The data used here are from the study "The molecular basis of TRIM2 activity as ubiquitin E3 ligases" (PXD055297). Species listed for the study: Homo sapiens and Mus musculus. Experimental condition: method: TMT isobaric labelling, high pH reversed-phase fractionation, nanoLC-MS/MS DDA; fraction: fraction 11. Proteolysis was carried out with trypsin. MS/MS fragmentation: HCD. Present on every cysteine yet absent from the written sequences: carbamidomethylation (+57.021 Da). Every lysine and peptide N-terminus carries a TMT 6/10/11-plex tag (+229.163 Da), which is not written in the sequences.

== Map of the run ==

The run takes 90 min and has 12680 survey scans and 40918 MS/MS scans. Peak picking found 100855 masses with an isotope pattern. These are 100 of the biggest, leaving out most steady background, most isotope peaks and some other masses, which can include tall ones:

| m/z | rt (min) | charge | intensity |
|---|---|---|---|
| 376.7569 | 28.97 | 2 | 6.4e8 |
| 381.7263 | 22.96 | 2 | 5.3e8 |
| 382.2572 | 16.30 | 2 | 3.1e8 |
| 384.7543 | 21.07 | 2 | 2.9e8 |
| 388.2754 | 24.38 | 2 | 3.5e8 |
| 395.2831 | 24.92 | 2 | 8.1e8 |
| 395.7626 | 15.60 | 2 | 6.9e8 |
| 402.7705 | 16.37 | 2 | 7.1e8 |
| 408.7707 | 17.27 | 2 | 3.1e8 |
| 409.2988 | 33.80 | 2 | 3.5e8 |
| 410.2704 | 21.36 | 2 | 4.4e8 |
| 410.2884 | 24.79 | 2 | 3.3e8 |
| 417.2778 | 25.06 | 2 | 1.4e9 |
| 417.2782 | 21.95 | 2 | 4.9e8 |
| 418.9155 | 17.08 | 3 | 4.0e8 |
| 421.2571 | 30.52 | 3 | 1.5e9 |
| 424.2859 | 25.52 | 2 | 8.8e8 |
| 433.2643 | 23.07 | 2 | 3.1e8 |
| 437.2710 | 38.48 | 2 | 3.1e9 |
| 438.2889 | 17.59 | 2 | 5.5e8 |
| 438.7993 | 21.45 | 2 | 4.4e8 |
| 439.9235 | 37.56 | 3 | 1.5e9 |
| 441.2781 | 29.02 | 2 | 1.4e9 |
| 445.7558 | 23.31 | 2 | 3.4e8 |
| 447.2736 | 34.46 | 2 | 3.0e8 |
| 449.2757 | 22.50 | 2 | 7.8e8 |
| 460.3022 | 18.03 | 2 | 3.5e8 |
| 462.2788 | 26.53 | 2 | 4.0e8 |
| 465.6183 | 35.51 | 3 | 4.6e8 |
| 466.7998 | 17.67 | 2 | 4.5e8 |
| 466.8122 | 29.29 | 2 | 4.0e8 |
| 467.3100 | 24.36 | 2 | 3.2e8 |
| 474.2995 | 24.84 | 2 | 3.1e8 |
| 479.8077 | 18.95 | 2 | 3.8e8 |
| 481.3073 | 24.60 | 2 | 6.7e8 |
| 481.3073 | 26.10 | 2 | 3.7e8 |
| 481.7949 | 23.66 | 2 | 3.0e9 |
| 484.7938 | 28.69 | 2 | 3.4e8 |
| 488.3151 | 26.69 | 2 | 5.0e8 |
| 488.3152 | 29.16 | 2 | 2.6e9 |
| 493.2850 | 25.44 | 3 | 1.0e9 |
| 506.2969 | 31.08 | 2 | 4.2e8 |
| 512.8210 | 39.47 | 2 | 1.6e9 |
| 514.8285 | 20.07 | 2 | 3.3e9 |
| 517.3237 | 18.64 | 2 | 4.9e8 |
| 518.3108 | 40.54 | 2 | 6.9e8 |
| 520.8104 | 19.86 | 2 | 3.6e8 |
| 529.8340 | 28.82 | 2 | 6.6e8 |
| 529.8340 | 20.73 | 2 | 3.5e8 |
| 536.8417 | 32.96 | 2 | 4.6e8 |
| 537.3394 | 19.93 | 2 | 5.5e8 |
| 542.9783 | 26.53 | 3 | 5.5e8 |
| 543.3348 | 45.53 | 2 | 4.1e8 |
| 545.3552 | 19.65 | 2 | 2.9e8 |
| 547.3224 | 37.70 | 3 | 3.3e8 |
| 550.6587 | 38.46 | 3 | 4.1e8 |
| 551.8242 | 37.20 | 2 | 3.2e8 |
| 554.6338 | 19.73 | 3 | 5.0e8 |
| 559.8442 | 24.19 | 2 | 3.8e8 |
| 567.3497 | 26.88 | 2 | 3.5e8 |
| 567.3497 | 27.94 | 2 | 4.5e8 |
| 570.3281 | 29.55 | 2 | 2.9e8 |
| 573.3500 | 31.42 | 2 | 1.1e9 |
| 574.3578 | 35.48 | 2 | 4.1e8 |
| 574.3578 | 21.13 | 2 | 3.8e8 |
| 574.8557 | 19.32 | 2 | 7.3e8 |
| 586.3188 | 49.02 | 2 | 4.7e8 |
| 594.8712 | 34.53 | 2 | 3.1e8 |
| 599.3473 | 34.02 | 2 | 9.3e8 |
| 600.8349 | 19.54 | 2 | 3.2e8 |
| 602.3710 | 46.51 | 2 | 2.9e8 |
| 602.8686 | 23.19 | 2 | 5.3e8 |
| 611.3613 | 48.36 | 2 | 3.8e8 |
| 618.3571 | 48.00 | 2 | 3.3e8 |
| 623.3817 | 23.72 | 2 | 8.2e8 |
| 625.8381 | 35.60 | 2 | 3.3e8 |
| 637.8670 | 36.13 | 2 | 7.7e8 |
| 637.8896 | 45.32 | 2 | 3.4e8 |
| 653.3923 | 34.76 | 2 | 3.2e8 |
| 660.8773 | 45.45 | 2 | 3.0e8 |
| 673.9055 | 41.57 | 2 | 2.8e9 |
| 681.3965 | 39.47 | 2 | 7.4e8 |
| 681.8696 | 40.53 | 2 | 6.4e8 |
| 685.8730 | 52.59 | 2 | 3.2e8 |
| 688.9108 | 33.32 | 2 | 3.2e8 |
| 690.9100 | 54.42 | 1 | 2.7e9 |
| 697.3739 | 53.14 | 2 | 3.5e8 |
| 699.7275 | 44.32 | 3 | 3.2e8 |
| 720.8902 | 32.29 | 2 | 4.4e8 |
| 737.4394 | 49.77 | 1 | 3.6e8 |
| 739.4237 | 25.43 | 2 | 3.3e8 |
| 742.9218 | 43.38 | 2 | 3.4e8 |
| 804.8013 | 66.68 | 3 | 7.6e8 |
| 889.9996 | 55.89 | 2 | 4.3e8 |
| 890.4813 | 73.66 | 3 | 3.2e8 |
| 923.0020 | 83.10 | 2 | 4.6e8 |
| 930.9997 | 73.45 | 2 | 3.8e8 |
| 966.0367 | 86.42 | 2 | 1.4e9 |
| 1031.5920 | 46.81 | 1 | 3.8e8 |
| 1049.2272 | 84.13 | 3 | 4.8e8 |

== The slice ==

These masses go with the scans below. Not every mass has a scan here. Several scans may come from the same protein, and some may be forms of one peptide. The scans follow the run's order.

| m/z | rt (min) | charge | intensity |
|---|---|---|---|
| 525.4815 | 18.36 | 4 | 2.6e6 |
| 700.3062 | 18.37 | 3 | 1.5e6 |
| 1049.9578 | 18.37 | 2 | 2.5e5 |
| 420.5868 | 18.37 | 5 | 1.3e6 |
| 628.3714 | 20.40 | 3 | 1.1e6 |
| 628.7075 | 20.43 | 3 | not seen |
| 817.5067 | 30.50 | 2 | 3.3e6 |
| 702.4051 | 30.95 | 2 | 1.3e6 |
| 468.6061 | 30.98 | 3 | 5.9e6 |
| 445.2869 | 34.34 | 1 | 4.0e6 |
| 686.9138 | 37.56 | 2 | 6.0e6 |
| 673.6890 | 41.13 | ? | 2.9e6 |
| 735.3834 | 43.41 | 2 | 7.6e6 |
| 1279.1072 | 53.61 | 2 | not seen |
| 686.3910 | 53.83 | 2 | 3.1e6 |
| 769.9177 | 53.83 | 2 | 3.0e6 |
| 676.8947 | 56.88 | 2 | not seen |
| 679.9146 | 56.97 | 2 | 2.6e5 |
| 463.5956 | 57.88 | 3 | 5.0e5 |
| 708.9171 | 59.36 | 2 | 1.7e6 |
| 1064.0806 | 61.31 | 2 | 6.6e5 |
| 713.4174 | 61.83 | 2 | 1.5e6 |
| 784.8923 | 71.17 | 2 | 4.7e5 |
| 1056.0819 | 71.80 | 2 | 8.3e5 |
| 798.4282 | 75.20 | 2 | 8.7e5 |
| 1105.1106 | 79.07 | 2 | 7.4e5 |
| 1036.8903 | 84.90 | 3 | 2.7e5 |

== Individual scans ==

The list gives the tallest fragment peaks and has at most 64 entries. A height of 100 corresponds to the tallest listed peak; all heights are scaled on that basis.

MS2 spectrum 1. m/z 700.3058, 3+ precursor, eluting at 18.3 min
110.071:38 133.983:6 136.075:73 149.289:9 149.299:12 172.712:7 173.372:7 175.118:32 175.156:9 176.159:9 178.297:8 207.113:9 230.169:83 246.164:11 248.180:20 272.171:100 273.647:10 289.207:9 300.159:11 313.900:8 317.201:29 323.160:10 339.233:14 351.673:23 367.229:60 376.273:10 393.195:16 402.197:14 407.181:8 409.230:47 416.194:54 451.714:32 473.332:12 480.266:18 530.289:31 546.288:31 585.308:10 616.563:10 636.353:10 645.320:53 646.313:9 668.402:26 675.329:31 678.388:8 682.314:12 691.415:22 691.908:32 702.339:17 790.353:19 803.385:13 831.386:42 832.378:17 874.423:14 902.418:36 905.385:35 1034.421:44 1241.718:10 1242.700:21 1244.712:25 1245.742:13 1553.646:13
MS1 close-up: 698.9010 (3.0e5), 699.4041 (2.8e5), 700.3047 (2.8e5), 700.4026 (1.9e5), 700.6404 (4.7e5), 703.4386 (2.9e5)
Peptide: HYN[+0.9840]GEAYEDDEHHPR
ID confidence: 0.99
Could also be: n/a
From: DnaJ homolog subfamily A member 1 (Dnaja1, P63037)
Ion assignments:
| m/z | ion |
|---|---|
| 272.171 | y2 |
| 230.169 | tag ion |
| 136.075 | immonium Y |
| 367.229 | b1 |
| 416.194 | b5++ |
| 645.320 | b3 |
| 409.230 | y3 |
| 1034.421 | y8 |
| 831.386 | b5 |
| 110.071 | immonium H |
| 902.418 | b6 |
| 905.385 | y7 |
| 451.714 | b6++ |
| 175.118 | y1 |
| 675.329 | y5 |
| 546.288 | y4 |
| 530.289 | b2 |
| 351.673 | b4++ |
| 790.353 | y6 |
| 702.339 | b4 |
| 874.423 | a6 |
| 339.233 | a1 |
| 803.385 | a5 |
| 323.160 | b3++ |
| 273.647 | y4++ |

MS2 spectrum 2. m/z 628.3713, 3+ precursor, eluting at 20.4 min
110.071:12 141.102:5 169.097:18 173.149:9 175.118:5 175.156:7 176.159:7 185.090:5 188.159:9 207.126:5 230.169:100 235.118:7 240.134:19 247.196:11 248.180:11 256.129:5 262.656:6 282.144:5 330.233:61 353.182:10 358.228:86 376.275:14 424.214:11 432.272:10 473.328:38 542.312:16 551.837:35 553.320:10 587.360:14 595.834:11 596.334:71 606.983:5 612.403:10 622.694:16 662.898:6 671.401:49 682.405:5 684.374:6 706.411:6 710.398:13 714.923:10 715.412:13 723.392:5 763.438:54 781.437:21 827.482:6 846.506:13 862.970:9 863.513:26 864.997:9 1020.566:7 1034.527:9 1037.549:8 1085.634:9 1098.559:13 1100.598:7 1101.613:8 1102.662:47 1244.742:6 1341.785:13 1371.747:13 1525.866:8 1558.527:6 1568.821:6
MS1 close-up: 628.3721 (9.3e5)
Peptide: QPSPAAPAAPHRPK
ID confidence: 0.99
Could also be: n/a
From: Zinc finger protein 48 (Znf48, Q3US17)
Ion assignments:
| m/z | ion |
|---|---|
| 230.169 | tag ion |
| 358.228 | b1 |
| 330.233 | a1 |
| 763.438 | y13++ |
| 671.401 | y11++ |
| 1102.662 | y8 |
| 473.328 | y2 |
| 551.837 | y8++ |
| 781.437 | b6 |
| 240.134 | int PAA |
| 169.097 | int PA |
| 542.312 | b3 |
| 622.694 | precursor-NH3+++ |
| 587.360 | y9++ |
| 376.275 | y1 |
| 1341.785 | y11 |
| 710.398 | b5 |
| 846.506 | y5-NH3 |
| 110.071 | immonium H |
| 432.272 | y5++ |
| 714.923 | y12++ |
| 353.182 | int PSPA |
| 612.403 | y3-NH3 |
| 1085.634 | y8-NH3 |
| 1525.866 | y13 |
| 1020.566 | b9 |
| 235.118 | int PH |
| 1100.598 | b10-NH3 |
| 662.898 | y11-NH3++ |
| 706.411 | y12-NH3++ |
| 1244.742 | y10 |
| 141.102 | int PA-CO |
| 185.090 | int PS |
| 682.405 | a5 |
| 282.144 | int PSP |
| 256.129 | int SPA |

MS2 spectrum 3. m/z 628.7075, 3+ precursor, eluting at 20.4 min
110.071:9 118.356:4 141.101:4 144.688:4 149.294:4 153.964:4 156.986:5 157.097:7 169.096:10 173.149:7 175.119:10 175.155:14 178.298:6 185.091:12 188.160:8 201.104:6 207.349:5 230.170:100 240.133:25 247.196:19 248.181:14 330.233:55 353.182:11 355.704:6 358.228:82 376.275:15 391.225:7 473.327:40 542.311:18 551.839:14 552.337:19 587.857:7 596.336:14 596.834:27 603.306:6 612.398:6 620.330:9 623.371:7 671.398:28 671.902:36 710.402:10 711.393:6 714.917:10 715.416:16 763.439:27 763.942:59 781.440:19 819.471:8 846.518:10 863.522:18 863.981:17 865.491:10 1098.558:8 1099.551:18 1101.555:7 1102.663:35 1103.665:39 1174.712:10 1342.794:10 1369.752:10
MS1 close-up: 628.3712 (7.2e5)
Peptide: QPSPAAPAAPHRPK via the M+1 peak
ID confidence: 0.99
Could also be: n/a
From: Zinc finger protein 48 (Znf48, Q3US17)
Ion assignments:
| m/z | ion |
|---|---|
| 230.170 | tag ion |
| 358.228 | b1 |
| 763.942 | y13++ iso1 |
| 330.233 | a1 |
| 473.327 | y2 |
| 1103.665 | y8 iso1 |
| 671.902 | y11++ iso1 |
| 1102.663 | y8 |
| 671.398 | y11++ |
| 763.439 | y13++ |
| 240.133 | int PAA |
| 781.440 | b6 |
| 552.337 | y8++ iso1 |
| 542.311 | b3 |
| 715.416 | y12++ iso1 |
| 376.275 | y1 |
| 551.839 | y8++ |
| 353.182 | int PSPA |
| 710.402 | b5 |
| 846.518 | y5-NH3 |
| 714.917 | y12++ |
| 110.071 | immonium H |
| 612.398 | y3-NH3 |

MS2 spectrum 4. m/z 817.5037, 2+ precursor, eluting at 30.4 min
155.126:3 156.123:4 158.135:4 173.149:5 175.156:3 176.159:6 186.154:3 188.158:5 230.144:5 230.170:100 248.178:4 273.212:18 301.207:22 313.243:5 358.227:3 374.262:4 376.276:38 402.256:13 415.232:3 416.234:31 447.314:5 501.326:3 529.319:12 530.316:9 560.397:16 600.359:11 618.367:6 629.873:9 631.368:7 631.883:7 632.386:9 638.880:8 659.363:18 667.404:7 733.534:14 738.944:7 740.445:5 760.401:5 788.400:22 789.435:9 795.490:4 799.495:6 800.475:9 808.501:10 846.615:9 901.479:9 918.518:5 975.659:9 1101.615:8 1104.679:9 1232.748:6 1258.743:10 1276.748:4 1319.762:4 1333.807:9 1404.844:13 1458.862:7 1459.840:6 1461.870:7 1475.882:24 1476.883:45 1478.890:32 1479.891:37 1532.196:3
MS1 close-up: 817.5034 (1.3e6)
Peptide: ATQEELKK
ID confidence: 0.90
Could also be: n/a
From: DnaJ homolog subfamily A member 1 (Dnaja1, P63037)
Ion assignments:
| m/z | ion |
|---|---|
| 230.170 | tag ion |
| 376.276 | y1 |
| 788.400 | b5 |
| 301.207 | b1 |
| 659.363 | b4 |
| 273.212 | a1 |
| 733.534 | y2 |
| 402.256 | b2 |
| 808.501 | precursor-H2O++ |
| 1258.743 | b7 |
| 975.659 | y4 |
| 901.479 | b6 |
| 846.615 | y3 |
| 530.316 | b3 |
| 1333.807 | y7 |
| 629.873 | b7++ |
| 667.404 | y7++ |
| 1232.748 | y6 |
| 760.401 | a5 |
| 374.262 | a2 |

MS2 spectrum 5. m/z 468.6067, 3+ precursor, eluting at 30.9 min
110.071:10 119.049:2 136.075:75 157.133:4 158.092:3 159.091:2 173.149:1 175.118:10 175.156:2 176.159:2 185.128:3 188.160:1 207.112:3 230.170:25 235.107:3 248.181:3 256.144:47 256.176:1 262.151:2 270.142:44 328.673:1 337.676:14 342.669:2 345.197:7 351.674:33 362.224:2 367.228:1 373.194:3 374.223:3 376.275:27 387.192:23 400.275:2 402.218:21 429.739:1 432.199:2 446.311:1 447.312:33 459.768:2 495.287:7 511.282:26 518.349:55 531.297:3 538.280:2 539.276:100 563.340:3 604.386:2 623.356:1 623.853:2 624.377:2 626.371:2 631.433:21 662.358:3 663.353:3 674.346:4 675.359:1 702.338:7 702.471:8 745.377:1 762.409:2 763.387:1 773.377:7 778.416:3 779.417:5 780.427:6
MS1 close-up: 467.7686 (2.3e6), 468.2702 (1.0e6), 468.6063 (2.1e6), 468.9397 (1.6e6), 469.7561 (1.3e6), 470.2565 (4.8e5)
Peptide: DGHYAIAAK
ID confidence: 0.99
Could also be: n/a
From: Gem-associated protein 5 (Gemin5, Q8BX17)
Ion assignments:
| m/z | ion |
|---|---|
| 539.276 | b3 |
| 136.075 | immonium Y |
| 518.349 | y3 |
| 270.142 | b3++ |
| 351.674 | b4++ |
| 447.312 | y2 |
| 376.275 | y1 |
| 511.282 | a3 |
| 230.170 | tag ion |
| 387.192 | b5++ |
| 402.218 | b2 |
| 631.433 | y4 |
| 110.071 | immonium H |
| 702.471 | y5 |
| 702.338 | b4 |
| 345.197 | b1 |
| 773.377 | b5 |
| 157.133 | int AI-CO |
| 674.346 | a4 |
| 207.112 | int YA-CO |
| 374.223 | a2 |
| 235.107 | int YA |
| 185.128 | int AI |
| 342.669 | b4-H2O++ |
| 745.377 | a5 |

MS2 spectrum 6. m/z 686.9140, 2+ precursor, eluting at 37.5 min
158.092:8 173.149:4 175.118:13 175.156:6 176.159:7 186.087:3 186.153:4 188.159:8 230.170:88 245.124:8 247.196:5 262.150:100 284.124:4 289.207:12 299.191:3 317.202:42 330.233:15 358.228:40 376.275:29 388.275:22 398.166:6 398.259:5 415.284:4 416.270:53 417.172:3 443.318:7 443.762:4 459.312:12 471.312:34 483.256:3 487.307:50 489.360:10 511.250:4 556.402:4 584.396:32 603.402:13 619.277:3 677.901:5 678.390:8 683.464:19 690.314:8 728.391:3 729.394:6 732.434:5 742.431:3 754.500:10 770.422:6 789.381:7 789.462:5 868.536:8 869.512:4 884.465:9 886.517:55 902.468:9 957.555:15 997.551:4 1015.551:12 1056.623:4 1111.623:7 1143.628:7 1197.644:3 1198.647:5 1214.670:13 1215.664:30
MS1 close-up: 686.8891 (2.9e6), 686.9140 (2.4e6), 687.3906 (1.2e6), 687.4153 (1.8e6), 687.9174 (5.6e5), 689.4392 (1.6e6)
Peptide: SVAPGENLK
ID confidence: 0.99
Could also be: n/a
From: Eukaryotic peptide chain release factor GTP-binding subunit ERF3A (Gspt1, Q8R050)
Ion assignments:
| m/z | ion |
|---|---|
| 230.170 | tag ion |
| 886.517 | y6 |
| 416.270 | b2 |
| 487.307 | b3 |
| 317.202 | b1 |
| 376.275 | y1 |
| 388.275 | a2 |
| 957.555 | y7 |
| 603.402 | y3 |
| 289.207 | a1 |
| 459.312 | a3 |
| 489.360 | y2 |
| 884.465 | b7 |
| 398.166 | int PGEN |
| 770.422 | b6 |
| 677.901 | precursor-H2O++ |
| 398.259 | b2-H2O |
| 789.462 | y5 |
| 511.250 | int PGENL |
| 1056.623 | y8 |
| 443.762 | y6++ |
| 997.551 | b8 |
| 284.124 | int PGE |
| 742.431 | a6 |

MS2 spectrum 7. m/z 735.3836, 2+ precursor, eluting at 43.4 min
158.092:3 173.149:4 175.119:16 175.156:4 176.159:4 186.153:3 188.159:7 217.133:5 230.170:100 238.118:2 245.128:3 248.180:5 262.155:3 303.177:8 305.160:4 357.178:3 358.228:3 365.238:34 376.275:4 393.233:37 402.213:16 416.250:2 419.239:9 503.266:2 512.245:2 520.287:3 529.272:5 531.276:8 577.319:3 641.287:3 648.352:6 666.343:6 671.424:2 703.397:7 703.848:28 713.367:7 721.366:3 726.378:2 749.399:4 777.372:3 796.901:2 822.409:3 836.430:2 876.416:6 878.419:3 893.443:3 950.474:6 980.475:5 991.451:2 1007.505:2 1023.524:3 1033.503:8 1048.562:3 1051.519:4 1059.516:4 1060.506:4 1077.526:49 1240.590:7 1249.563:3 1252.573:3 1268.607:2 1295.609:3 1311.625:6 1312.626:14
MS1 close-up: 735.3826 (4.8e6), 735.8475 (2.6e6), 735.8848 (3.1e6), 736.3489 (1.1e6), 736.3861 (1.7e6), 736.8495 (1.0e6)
Peptide: YPSATSNTPFR
ID confidence: 0.99
Could also be: n/a
From: Gem-associated protein 5 (Gemin5, Q8BX17)
Ion assignments:
| m/z | ion |
|---|---|
| 230.170 | tag ion |
| 1077.526 | y10 |
| 393.233 | b1 |
| 365.238 | a1 |
| 175.119 | y1 |
| 402.213 | y3-NH3 |
| 419.239 | y3 |
| 1033.503 | b8-H2O |
| 950.474 | b7 |
| 876.416 | y8-NH3 |
| 648.352 | b4 |
| 980.475 | y9 |
| 217.133 | int PF-CO |
| 749.399 | b5 |
| 1051.519 | b8 |
| 1060.506 | y10-NH3 |
| 305.160 | y2-NH3 |
| 1059.516 | y10-H2O |
| 245.128 | int PF |
| 1023.524 | a8 |
| 577.319 | b3 |
| 893.443 | y8 |
| 520.287 | y4 |
| 721.366 | y6 |
| 158.092 | y1-NH3 |
| 822.409 | y7 |
| 357.178 | int PSAT |
| 503.266 | y4-NH3 |
| 726.378 | precursor-H2O++ |
| 836.430 | b6 |

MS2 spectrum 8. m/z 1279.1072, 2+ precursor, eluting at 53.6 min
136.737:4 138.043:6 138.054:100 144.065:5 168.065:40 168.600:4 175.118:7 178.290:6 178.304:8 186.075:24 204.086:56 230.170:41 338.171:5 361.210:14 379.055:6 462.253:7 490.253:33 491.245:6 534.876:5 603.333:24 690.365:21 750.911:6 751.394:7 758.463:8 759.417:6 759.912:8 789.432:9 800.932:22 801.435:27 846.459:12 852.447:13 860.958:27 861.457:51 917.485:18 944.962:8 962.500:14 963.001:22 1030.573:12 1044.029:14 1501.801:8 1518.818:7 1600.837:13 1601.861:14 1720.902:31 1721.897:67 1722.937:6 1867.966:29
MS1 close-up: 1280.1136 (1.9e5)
Peptide: MELSVGAIQANR, glycosylated (about 1038 Da of glycan, composition uncertain), taking the precursor as the M+1 isotope peak
ID confidence: 0.90
Could also be: n/a
From: Lysosomal acid glucosylceramidase (Gba1, P17439)
Ion assignments:
| m/z | ion |
|---|---|
| 138.054 | HexNAc fragment oxonium |
| 204.086 | HexNAc oxonium |
| 861.457 | Y1++ iso1 |
| 230.170 | tag ion |
| 168.065 | HexNAc-2H2O oxonium |
| 490.253 | b2 |
| 1720.902 | Y1 |
| 860.958 | Y1++ |
| 603.333 | b3 |
| 186.075 | HexNAc-H2O oxonium |
| 963.001 | Y2++ iso1 |
| 690.365 | b4 |
| 917.485 | b7 |
| 361.210 | b1 |
| 962.500 | Y2++ |
| 1030.573 | b8 |
| 846.459 | b6 |
| 789.432 | b5 |
| 759.912 | Y0++ iso1 |
| 462.253 | a2 |
| 175.118 | y1 |
| 759.417 | Y0++ |
| 144.065 | HexNAc fragment oxonium |

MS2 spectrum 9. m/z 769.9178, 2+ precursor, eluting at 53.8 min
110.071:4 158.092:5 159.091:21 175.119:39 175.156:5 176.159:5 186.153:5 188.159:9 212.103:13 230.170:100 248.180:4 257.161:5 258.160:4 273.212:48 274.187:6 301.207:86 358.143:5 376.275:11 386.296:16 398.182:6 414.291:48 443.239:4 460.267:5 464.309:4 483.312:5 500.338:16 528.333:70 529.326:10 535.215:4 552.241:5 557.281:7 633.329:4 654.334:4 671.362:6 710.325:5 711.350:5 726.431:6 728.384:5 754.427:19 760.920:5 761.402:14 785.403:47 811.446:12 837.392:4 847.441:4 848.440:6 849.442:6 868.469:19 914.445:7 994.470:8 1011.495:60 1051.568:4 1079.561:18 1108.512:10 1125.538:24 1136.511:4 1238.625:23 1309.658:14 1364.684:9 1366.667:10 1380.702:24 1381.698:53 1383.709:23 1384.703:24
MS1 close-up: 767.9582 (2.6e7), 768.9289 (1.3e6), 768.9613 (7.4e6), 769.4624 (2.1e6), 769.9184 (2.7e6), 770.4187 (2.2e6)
Peptide: ALNPEGGPNWVR
ID confidence: 0.99
Could also be: n/a
From: Lysosomal acid glucosylceramidase (Gba1, P17439)
Ion assignments:
| m/z | ion |
|---|---|
| 230.170 | tag ion |
| 301.207 | b1 |
| 528.333 | b3 |
| 1011.495 | y9 |
| 414.291 | b2 |
| 273.212 | a1 |
| 785.403 | y7 |
| 175.119 | y1 |
| 1125.538 | y10 |
| 1238.625 | y11 |
| 159.091 | immonium W |
| 868.469 | b7 |
| 754.427 | b5 |
| 1079.561 | b9 |
| 500.338 | a3 |
| 386.296 | a2 |
| 761.402 | precursor-NH3++ |
| 212.103 | int NP |
| 811.446 | b6 |
| 1108.512 | y10-NH3 |
| 994.470 | y9-NH3 |
| 557.281 | y4-NH3 |
| 914.445 | y8 |
| 671.362 | y5 |
| 726.431 | a5 |
| 274.187 | y2 |
| 398.182 | int PNW |
| 158.092 | y1-NH3 |
| 552.241 | int PEGGPN |
| 460.267 | y3 |
| 728.384 | y6 |
| 257.161 | y2-NH3 |
| 711.350 | y6-NH3 |
| 443.239 | y3-NH3 |
| 1051.568 | a9 |
| 654.334 | y5-NH3 |

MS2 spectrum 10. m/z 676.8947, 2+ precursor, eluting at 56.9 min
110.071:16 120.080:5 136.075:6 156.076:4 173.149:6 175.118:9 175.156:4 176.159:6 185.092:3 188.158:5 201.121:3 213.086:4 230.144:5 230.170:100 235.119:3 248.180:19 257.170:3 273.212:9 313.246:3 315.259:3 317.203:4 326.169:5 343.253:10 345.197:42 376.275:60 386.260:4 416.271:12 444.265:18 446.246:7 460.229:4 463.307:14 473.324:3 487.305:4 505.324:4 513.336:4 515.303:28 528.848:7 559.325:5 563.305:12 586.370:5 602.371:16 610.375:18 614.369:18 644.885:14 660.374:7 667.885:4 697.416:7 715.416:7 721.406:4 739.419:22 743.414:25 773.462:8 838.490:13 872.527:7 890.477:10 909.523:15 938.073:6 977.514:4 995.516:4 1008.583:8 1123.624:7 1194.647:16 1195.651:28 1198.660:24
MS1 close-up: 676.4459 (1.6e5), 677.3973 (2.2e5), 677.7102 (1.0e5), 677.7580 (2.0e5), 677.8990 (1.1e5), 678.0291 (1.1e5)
Peptide: DVAVEFSK
ID confidence: 0.99
Could also be: n/a
From: Zinc finger protein 9 (Zfp9, Q8BIS1)
Ion assignments:
| m/z | ion |
|---|---|
| 230.170 | tag ion |
| 376.275 | y1 |
| 345.197 | b1 |
| 515.303 | b3 |
| 743.414 | b5 |
| 739.419 | y4 |
| 614.369 | b4 |
| 610.375 | y3 |
| 444.265 | b2 |
| 909.523 | y6 |
| 463.307 | y2 |
| 838.490 | y5 |
| 416.271 | a2 |
| 890.477 | b6 |
| 1008.583 | y7 |
| 715.416 | a5 |
| 120.080 | immonium F |
| 317.203 | a1 |
| 977.514 | b7 |
| 487.305 | a3 |
| 721.406 | y4-H2O |
| 667.885 | precursor-H2O++ |

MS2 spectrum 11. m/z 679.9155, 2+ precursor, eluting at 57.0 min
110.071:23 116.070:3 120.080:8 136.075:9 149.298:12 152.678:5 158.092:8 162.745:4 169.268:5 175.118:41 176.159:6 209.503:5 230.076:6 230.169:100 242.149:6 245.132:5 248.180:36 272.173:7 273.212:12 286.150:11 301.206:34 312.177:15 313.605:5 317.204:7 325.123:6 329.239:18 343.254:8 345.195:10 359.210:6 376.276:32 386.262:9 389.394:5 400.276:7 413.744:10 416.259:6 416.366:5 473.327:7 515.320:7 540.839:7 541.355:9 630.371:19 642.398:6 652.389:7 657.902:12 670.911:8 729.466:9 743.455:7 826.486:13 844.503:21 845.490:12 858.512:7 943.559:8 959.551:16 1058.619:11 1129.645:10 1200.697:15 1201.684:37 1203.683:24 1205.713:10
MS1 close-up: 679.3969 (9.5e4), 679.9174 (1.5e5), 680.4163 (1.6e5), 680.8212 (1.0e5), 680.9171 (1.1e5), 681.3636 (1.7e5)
Peptide: AVTELTVIQR
ID confidence: 0.99
Could also be: n/a
From: Transmembrane protein 132E (Tmem132e, Q6IEE6)
Ion assignments:
| m/z | ion |
|---|---|
| 230.169 | tag ion |
| 175.118 | y1 |
| 301.206 | b1 |
| 844.503 | b6 |
| 630.371 | b4 |
| 959.551 | y8 |
| 826.486 | b6-H2O |
| 273.212 | a1 |
| 286.150 | y2-NH3 |
| 1058.619 | y9 |
| 729.466 | y6 |
| 943.559 | b7 |
| 158.092 | y1-NH3 |
| 670.911 | precursor-H2O++ |
| 473.327 | a3 |
| 743.455 | b5 |
| 858.512 | y7 |
| 400.276 | b2 |
| 416.259 | y3 |

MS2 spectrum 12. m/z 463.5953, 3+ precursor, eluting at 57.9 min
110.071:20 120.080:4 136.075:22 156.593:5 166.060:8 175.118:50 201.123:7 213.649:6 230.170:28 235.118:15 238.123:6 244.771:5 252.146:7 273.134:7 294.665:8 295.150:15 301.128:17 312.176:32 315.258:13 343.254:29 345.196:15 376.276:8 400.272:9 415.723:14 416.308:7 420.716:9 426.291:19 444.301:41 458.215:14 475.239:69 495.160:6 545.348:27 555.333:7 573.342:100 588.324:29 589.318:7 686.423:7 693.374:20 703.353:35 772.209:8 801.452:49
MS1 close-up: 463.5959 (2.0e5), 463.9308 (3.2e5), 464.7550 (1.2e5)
Peptide: LTELDIYHR
ID confidence: 0.99
Could also be: n/a
From: Autophagy-related protein 9A (Atg9a, Q68FE2)
Ion assignments:
| m/z | ion |
|---|---|
| 573.342 | b3 |
| 475.239 | y3 |
| 175.118 | y1 |
| 801.452 | b5 |
| 444.301 | b2 |
| 703.353 | y5 |
| 312.176 | y2 |
| 588.324 | y4 |
| 343.254 | b1 |
| 230.170 | tag ion |
| 545.348 | a3 |
| 136.075 | immonium Y |
| 110.071 | immonium H |
| 426.291 | b2-H2O |
| 301.128 | int YH |
| 295.150 | y2-NH3 |
| 458.215 | y3-NH3 |
| 315.258 | a1 |
| 294.665 | y4++ |
| 416.308 | a2 |
| 686.423 | b4 |
| 273.134 | int YH-CO |
| 555.333 | b3-H2O |
| 238.123 | y3++ |
| 156.593 | y2++ |

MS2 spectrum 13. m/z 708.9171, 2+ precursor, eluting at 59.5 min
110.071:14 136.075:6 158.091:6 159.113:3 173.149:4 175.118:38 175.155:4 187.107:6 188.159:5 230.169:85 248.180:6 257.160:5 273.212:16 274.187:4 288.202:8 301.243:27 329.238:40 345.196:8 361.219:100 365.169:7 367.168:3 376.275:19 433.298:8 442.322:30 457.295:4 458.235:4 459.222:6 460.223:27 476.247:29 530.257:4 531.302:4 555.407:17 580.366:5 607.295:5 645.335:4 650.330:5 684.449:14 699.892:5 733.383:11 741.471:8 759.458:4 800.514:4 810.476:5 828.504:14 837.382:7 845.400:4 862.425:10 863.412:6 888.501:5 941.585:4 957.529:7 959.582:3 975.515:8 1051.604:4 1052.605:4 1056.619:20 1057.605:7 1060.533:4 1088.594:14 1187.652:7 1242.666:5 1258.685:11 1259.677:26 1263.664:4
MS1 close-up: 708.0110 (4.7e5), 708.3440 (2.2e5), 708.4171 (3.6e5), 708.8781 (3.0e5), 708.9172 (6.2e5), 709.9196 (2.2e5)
Peptide: VLIEGSIN[+0.9840]SVR
ID confidence: 0.99
Could also be: n/a
From: Actin-related protein 2/3 complex subunit 4 (Arpc4, P59999)
Ion assignments:
| m/z | ion |
|---|---|
| 361.219 | y3 |
| 230.169 | tag ion |
| 329.238 | b1 |
| 175.118 | y1 |
| 442.322 | b2 |
| 476.247 | y4 |
| 301.243 | a1 |
| 1056.619 | b8 |
| 555.407 | b3 |
| 1088.594 | y10 |
| 684.449 | b4 |
| 828.504 | b6 |
| 733.383 | y7 |
| 862.425 | y8 |
| 975.515 | y9 |
| 741.471 | b5 |
| 158.091 | y1-NH3 |
| 459.222 | y4-NH3 |
| 187.107 | int SV |
| 257.160 | y2-NH3 |
| 458.235 | y4-H2O |
| 274.187 | y2 |
| 845.400 | y8-NH3 |
| 941.585 | b7 |
| 159.113 | int SV-CO |

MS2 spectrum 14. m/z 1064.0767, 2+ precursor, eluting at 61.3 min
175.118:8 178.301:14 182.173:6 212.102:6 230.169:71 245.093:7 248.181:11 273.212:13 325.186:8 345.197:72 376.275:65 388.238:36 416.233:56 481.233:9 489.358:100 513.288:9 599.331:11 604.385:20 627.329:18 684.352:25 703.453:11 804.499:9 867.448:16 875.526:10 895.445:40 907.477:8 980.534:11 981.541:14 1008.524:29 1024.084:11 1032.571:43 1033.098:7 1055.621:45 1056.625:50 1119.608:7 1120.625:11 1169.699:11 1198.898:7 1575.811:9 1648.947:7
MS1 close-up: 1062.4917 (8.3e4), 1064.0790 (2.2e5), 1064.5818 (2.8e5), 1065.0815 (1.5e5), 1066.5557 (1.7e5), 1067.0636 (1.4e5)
Peptide: DAPNGPNLPM[+15.9949]ATVDIK
ID confidence: 0.99
Could also be: n/a
From: Actin nucleation-promoting factor WASL (Wasl, Q91YD9)
Ion assignments:
| m/z | ion |
|---|---|
| 489.358 | y2 |
| 345.197 | b1 |
| 230.169 | tag ion |
| 376.275 | y1 |
| 416.233 | b2 |
| 1056.625 | y8-CH4SO iso1 |
| 1055.621 | y8-CH4SO |
| 895.445 | b7 |
| 388.238 | a2 |
| 1008.524 | b8 |
| 684.352 | b5 |
| 604.385 | y3 |
| 627.329 | b4 |
| 867.448 | a7 |
| 980.534 | a8 |
| 703.453 | y4 |
| 599.331 | a4 |
| 804.499 | y5 |
| 513.288 | b3 |
| 325.186 | int PNL |
| 245.093 | int PM[+15.9949] |
| 212.102 | int PN |

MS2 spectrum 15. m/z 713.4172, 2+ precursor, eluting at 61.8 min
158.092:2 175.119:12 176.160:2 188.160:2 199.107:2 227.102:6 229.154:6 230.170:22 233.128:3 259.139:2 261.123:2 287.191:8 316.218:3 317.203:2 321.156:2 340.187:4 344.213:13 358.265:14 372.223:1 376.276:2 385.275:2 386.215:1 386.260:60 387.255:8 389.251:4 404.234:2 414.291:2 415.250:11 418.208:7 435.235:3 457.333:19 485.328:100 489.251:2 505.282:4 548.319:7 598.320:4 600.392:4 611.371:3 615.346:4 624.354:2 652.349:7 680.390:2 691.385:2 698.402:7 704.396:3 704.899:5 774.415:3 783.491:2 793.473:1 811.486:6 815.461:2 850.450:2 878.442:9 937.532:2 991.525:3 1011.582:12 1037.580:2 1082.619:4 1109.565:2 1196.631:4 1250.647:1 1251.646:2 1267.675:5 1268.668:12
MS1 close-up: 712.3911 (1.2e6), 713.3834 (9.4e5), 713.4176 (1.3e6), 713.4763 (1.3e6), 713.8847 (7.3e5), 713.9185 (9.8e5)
Peptide: NAPVSLPELTR
ID confidence: 0.99
Could also be: n/a
From: Gem-associated protein 5 (Gemin5, Q8BX17)
Ion assignments:
| m/z | ion |
|---|---|
| 230.170 | tag ion |
| 344.213 | b1 |
| 1011.582 | y9 |
| 175.119 | y1 |
| 415.250 | b2 |
| 387.255 | a2 |
| 698.402 | b5 |
| 811.486 | b6 |
| 704.899 | precursor-NH3++ |
| 1082.619 | y10 |
| 389.251 | y3 |
| 598.320 | y5-NH3 |
| 340.187 | int LPE |
| 615.346 | y5 |
| 316.218 | a1 |
| 611.371 | b4 |
| 815.461 | y7 |
| 680.390 | b5-H2O |
| 1037.580 | b8 |
| 783.491 | a6 |
| 158.092 | y1-NH3 |
| 259.139 | y2-NH3 |
| 372.223 | y3-NH3 |
| 793.473 | b6-H2O |
Likely interfering peptide: SSTFPELPYR, charge 2, m/z 713.38; its peaks: b2 404.234, y3 435.235, b3 505.282, y4 548.319, b4 652.349, y6 774.415, b6 878.442, b7 991.525, y9 1109.565, b9 1251.646

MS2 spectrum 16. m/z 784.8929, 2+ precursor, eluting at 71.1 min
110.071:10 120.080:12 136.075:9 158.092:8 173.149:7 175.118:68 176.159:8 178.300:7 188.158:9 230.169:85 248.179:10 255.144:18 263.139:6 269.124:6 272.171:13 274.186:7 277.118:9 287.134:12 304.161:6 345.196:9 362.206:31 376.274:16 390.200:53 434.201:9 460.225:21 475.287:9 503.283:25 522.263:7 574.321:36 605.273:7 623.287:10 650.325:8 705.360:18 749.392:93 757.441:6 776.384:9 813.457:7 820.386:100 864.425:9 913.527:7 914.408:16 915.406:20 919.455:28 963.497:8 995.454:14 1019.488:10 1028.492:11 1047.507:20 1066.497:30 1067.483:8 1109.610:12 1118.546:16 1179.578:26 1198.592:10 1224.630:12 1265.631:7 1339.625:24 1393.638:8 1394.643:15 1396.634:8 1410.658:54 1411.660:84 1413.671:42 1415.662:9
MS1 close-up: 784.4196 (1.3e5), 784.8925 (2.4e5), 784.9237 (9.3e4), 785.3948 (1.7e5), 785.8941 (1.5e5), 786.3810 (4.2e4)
Peptide: CLAMDVQAFER
ID confidence: 0.99
Could also be: n/a
From: cAMP-dependent protein kinase type II-beta regulatory subunit (Prkar2b, P31324)
Ion assignments:
| m/z | ion |
|---|---|
| 820.386 | b5 |
| 749.392 | y6 |
| 230.169 | tag ion |
| 175.118 | y1 |
| 390.200 | b1 |
| 574.321 | b3 |
| 362.206 | a1 |
| 1066.497 | y9 |
| 919.455 | b6 |
| 1179.578 | y10 |
| 503.283 | b2 |
| 1047.507 | b7 |
| 705.360 | b4 |
| 1118.546 | b8 |
| 1394.643 | b10 |
| 995.454 | y8 |
| 287.134 | y2-NH3 |
| 120.080 | immonium F |
| 776.384 | precursor-NH3++ |
| 475.287 | a2 |
| 434.201 | y3-NH3 |
| 864.425 | y7 |
| 277.118 | int FE |
| 650.325 | y5 |
| 158.092 | y1-NH3 |
| 1265.631 | b9 |
| 522.263 | y4 |
| 304.161 | y2 |

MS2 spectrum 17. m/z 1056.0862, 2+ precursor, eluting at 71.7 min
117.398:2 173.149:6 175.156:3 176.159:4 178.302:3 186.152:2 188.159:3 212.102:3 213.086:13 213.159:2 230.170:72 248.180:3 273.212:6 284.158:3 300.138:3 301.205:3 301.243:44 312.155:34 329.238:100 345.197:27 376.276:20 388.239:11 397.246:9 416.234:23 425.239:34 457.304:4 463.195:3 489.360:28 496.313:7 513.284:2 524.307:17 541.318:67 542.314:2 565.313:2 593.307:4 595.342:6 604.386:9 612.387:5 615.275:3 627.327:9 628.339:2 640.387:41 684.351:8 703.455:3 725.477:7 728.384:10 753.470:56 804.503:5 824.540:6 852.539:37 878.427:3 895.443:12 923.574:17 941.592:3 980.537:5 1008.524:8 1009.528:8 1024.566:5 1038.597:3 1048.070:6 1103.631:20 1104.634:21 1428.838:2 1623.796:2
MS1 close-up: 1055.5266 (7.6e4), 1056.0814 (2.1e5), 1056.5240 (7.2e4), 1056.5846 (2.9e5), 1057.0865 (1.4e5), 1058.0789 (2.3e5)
Compared with scan 14, this peptide measures about 15.98 Da lighter. The peaks in common include scan 14's b5, b7, b8, y1, y2, y3, y4 and y5.
Peptide: DAPNGPNLPMATVDIK
ID confidence: 0.99
Could also be: n/a
From: Actin nucleation-promoting factor WASL (Wasl, Q91YD9)
Ion assignments:
| m/z | ion |
|---|---|
| 230.170 | tag ion |
| 489.360 | y2 |
| 345.197 | b1 |
| 416.234 | b2 |
| 1104.634 | y8 iso1 |
| 1103.631 | y8 |
| 376.276 | y1 |
| 895.443 | b7 |
| 388.239 | a2 |
| 604.386 | y3 |
| 627.327 | b4 |
| 1009.528 | b8 iso1 |
| 1008.524 | b8 |
| 684.351 | b5 |
| 980.537 | a8 |
| 804.503 | y5 |
| 593.307 | int PNGPNL |
| 878.427 | b7-NH3 |
| 615.275 | int PMATVD |
| 300.138 | int PMA |
| 703.455 | y4 |
| 513.284 | b3 |

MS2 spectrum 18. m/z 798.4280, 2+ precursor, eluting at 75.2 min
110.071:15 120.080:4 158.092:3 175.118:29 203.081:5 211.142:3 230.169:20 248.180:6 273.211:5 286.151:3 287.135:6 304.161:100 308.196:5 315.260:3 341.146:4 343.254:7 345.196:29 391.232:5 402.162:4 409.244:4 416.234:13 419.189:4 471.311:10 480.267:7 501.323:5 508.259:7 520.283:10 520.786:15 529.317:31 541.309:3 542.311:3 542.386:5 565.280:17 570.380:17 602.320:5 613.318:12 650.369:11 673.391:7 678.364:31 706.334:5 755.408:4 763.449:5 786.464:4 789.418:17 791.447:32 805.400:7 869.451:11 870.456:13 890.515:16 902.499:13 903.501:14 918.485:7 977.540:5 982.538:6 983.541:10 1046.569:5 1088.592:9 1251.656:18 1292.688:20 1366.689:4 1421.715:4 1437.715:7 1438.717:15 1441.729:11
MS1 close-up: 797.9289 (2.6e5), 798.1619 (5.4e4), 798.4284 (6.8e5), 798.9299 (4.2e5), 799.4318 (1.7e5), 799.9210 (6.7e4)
Peptide: DYGLLVSSLDER
ID confidence: 0.99
Could also be: n/a
From: Transmembrane protein 132E (Tmem132e, Q6IEE6)
Ion assignments:
| m/z | ion |
|---|---|
| 304.161 | y2 |
| 791.447 | b5 |
| 678.364 | b4 |
| 175.118 | y1 |
| 345.196 | b1 |
| 230.169 | tag ion |
| 1292.688 | b10 |
| 1251.656 | y11 |
| 565.280 | b3 |
| 789.418 | precursor-H2O++ |
| 890.515 | b6 |
| 650.369 | a4 |
| 1088.592 | y10 |
| 508.259 | b2 |
| 805.400 | y7 |
| 480.267 | a2 |
| 918.485 | y8 |
| 287.135 | y2-NH3 |
| 1046.569 | b8-H2O |
| 706.334 | y6 |
| 763.449 | a5 |
| 977.540 | b7 |
| 402.162 | y3-NH3 |
| 419.189 | y3 |
| 158.092 | y1-NH3 |
| 286.151 | y2-H2O |

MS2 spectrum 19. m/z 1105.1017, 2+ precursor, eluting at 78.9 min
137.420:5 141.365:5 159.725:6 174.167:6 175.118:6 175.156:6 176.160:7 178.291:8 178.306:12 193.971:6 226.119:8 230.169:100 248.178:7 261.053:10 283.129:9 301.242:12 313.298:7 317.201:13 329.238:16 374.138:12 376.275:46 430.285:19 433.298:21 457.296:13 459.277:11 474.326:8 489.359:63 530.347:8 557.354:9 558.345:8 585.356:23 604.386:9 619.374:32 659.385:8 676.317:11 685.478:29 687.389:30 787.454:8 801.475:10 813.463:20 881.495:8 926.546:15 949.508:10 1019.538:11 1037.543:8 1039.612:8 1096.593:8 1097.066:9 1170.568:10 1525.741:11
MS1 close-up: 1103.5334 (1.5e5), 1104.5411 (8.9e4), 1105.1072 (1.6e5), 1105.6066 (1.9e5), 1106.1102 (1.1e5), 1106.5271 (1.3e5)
Peptide: VQQVELICEYNDLK
ID confidence: 0.99
Could also be: n/a
From: Putative E3 ubiquitin-protein ligase UBR7 (Ubr7, Q8BU04)
Ion assignments:
| m/z | ion |
|---|---|
| 230.169 | tag ion |
| 489.359 | y2 |
| 376.275 | y1 |
| 585.356 | b3 |
| 813.463 | b5 |
| 329.238 | b1 |
| 926.546 | b6 |
| 457.296 | b2 |
| 301.242 | a1 |
| 1170.568 | y7 |
| 604.386 | y3 |
| 557.354 | a3 |
| 1096.593 | precursor-NH3++ |
| 881.495 | y5 |

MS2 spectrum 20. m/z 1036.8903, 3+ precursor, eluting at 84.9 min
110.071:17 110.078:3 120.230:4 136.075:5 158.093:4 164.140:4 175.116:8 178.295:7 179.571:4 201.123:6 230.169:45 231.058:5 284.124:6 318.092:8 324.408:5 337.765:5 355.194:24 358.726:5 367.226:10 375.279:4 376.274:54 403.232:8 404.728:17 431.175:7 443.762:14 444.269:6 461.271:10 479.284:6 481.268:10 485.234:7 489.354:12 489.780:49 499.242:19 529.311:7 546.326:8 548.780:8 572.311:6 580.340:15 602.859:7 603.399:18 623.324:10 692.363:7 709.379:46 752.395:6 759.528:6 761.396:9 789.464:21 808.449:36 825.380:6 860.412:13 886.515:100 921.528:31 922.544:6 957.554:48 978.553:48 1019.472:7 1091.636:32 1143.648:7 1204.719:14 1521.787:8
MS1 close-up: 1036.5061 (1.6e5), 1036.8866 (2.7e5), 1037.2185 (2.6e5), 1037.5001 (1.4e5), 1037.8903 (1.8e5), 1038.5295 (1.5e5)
Relative to scan 6, the neutral mass is about 1735.84 Da heavier. Shared peaks include scan 6's y1, y2, y3, y5, y6, y6++ and y7.
Peptide: HNVEVLGILSDDVETDSVAPGENLK
ID confidence: 0.99
Could also be: n/a
From: Eukaryotic peptide chain release factor GTP-binding subunit ERF3A (Gspt1, Q8R050)
Ion assignments:
| m/z | ion |
|---|---|
| 886.515 | y6 |
| 376.274 | y1 |
| 489.780 | b7++ |
| 957.554 | y7 |
| 978.553 | b7 |
| 709.379 | b4 |
| 230.169 | tag ion |
| 808.449 | b5 |
| 1091.636 | b8 |
| 921.528 | b6 |
| 355.194 | b4++ |
| 789.464 | y5 |
| 603.399 | y3 |
| 110.071 | immonium H |
| 404.728 | b5++ |
| 580.340 | b3 |
| 1204.719 | b9 |
| 443.762 | y6++ |
| 489.354 | y2 |
| 367.226 | b1 |
| 461.271 | b6++ |
| 481.268 | b2 |
| 761.396 | b12++ |
| 546.326 | b8++ |
| 1521.787 | b12 |
| 318.092 | int SDD |
| 692.363 | b4-NH3 |
| 431.175 | int LSDD |
| 1143.648 | y9 |
| 602.859 | b9++ |
| 284.124 | int PGE |
| 479.284 | y7++ |
| 201.123 | int LS |
| 752.395 | b12-H2O++ |
| 231.058 | int DD |

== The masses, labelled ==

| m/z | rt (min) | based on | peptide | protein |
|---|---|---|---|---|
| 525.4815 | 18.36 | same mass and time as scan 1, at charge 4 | HYN[+0.9840]GEAYEDDEHHPR | Dnaja1 |
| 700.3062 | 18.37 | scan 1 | HYN[+0.9840]GEAYEDDEHHPR | Dnaja1 |
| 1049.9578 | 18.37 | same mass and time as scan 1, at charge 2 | HYN[+0.9840]GEAYEDDEHHPR | Dnaja1 |
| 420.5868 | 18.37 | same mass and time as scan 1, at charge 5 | HYN[+0.9840]GEAYEDDEHHPR | Dnaja1 |
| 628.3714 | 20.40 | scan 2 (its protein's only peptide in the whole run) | QPSPAAPAAPHRPK | Znf48 (rests on one peptide) |
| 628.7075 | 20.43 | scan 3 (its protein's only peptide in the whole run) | QPSPAAPAAPHRPK via the M+1 peak | Znf48 (rests on one peptide) |
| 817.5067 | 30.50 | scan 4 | ATQEELKK | Dnaja1 |
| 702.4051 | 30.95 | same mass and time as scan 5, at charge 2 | DGHYAIAAK | Gemin5 |
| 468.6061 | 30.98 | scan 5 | DGHYAIAAK | Gemin5 |
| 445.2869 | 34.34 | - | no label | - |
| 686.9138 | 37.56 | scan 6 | SVAPGENLK | Gspt1 |
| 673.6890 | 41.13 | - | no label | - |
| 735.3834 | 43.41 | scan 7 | YPSATSNTPFR | Gemin5 |
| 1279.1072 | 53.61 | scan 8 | MELSVGAIQANR carrying about 1038 Da of N-glycan of unsettled composition, taking the precursor as the M+1 isotope peak | Gba1 |
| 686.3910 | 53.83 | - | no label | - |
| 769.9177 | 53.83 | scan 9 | ALNPEGGPNWVR | Gba1 |
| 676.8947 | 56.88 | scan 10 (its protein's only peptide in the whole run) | DVAVEFSK | Zfp9 (rests on one peptide) |
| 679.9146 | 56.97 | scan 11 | AVTELTVIQR | Tmem132e |
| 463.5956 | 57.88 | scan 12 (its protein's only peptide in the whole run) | LTELDIYHR | Atg9a (rests on one peptide) |
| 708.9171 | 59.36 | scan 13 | VLIEGSIN[+0.9840]SVR | Arpc4 |
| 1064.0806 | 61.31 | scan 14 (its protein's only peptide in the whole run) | DAPNGPNLPM[+15.9949]ATVDIK | Wasl (rests on one peptide) |
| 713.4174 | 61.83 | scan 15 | NAPVSLPELTR | Gemin5 |
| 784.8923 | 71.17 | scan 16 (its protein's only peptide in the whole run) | CLAMDVQAFER | Prkar2b (rests on one peptide) |
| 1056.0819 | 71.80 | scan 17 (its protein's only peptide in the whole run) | DAPNGPNLPMATVDIK | Wasl (rests on one peptide) |
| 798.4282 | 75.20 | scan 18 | DYGLLVSSLDER | Tmem132e |
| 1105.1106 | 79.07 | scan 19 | VQQVELICEYNDLK | Ubr7 |
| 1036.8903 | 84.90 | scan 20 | HNVEVLGILSDDVETDSVAPGENLK | Gspt1 |

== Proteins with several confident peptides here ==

- Scans 1 and 4: 2 peptides of DnaJ homolog subfamily A member 1 (Dnaja1, P63037). These scans cover residues 17-24 and 375-389 of its 397 residues.
- Scans 5, 7 and 15: 3 peptides of Gem-associated protein 5 (Gemin5, Q8BX17). These scans cover residues 1035-1043, 1188-1198 and 1420-1430 of its 1502 residues.
- Scans 6 and 20: 2 peptides of Eukaryotic peptide chain release factor GTP-binding subunit ERF3A (Gspt1, Q8R050). These scans cover residues 476-500 of its 636 residues.
- Scans 8 and 9: 2 peptides of Lysosomal acid glucosylceramidase (Gba1, P17439). These scans cover residues 68-79 and 402-413 of its 515 residues.
- Scans 11 and 18: 2 peptides of Transmembrane protein 132E (Tmem132e, Q6IEE6). These scans cover residues 429-438 and 750-761 of its 1074 residues.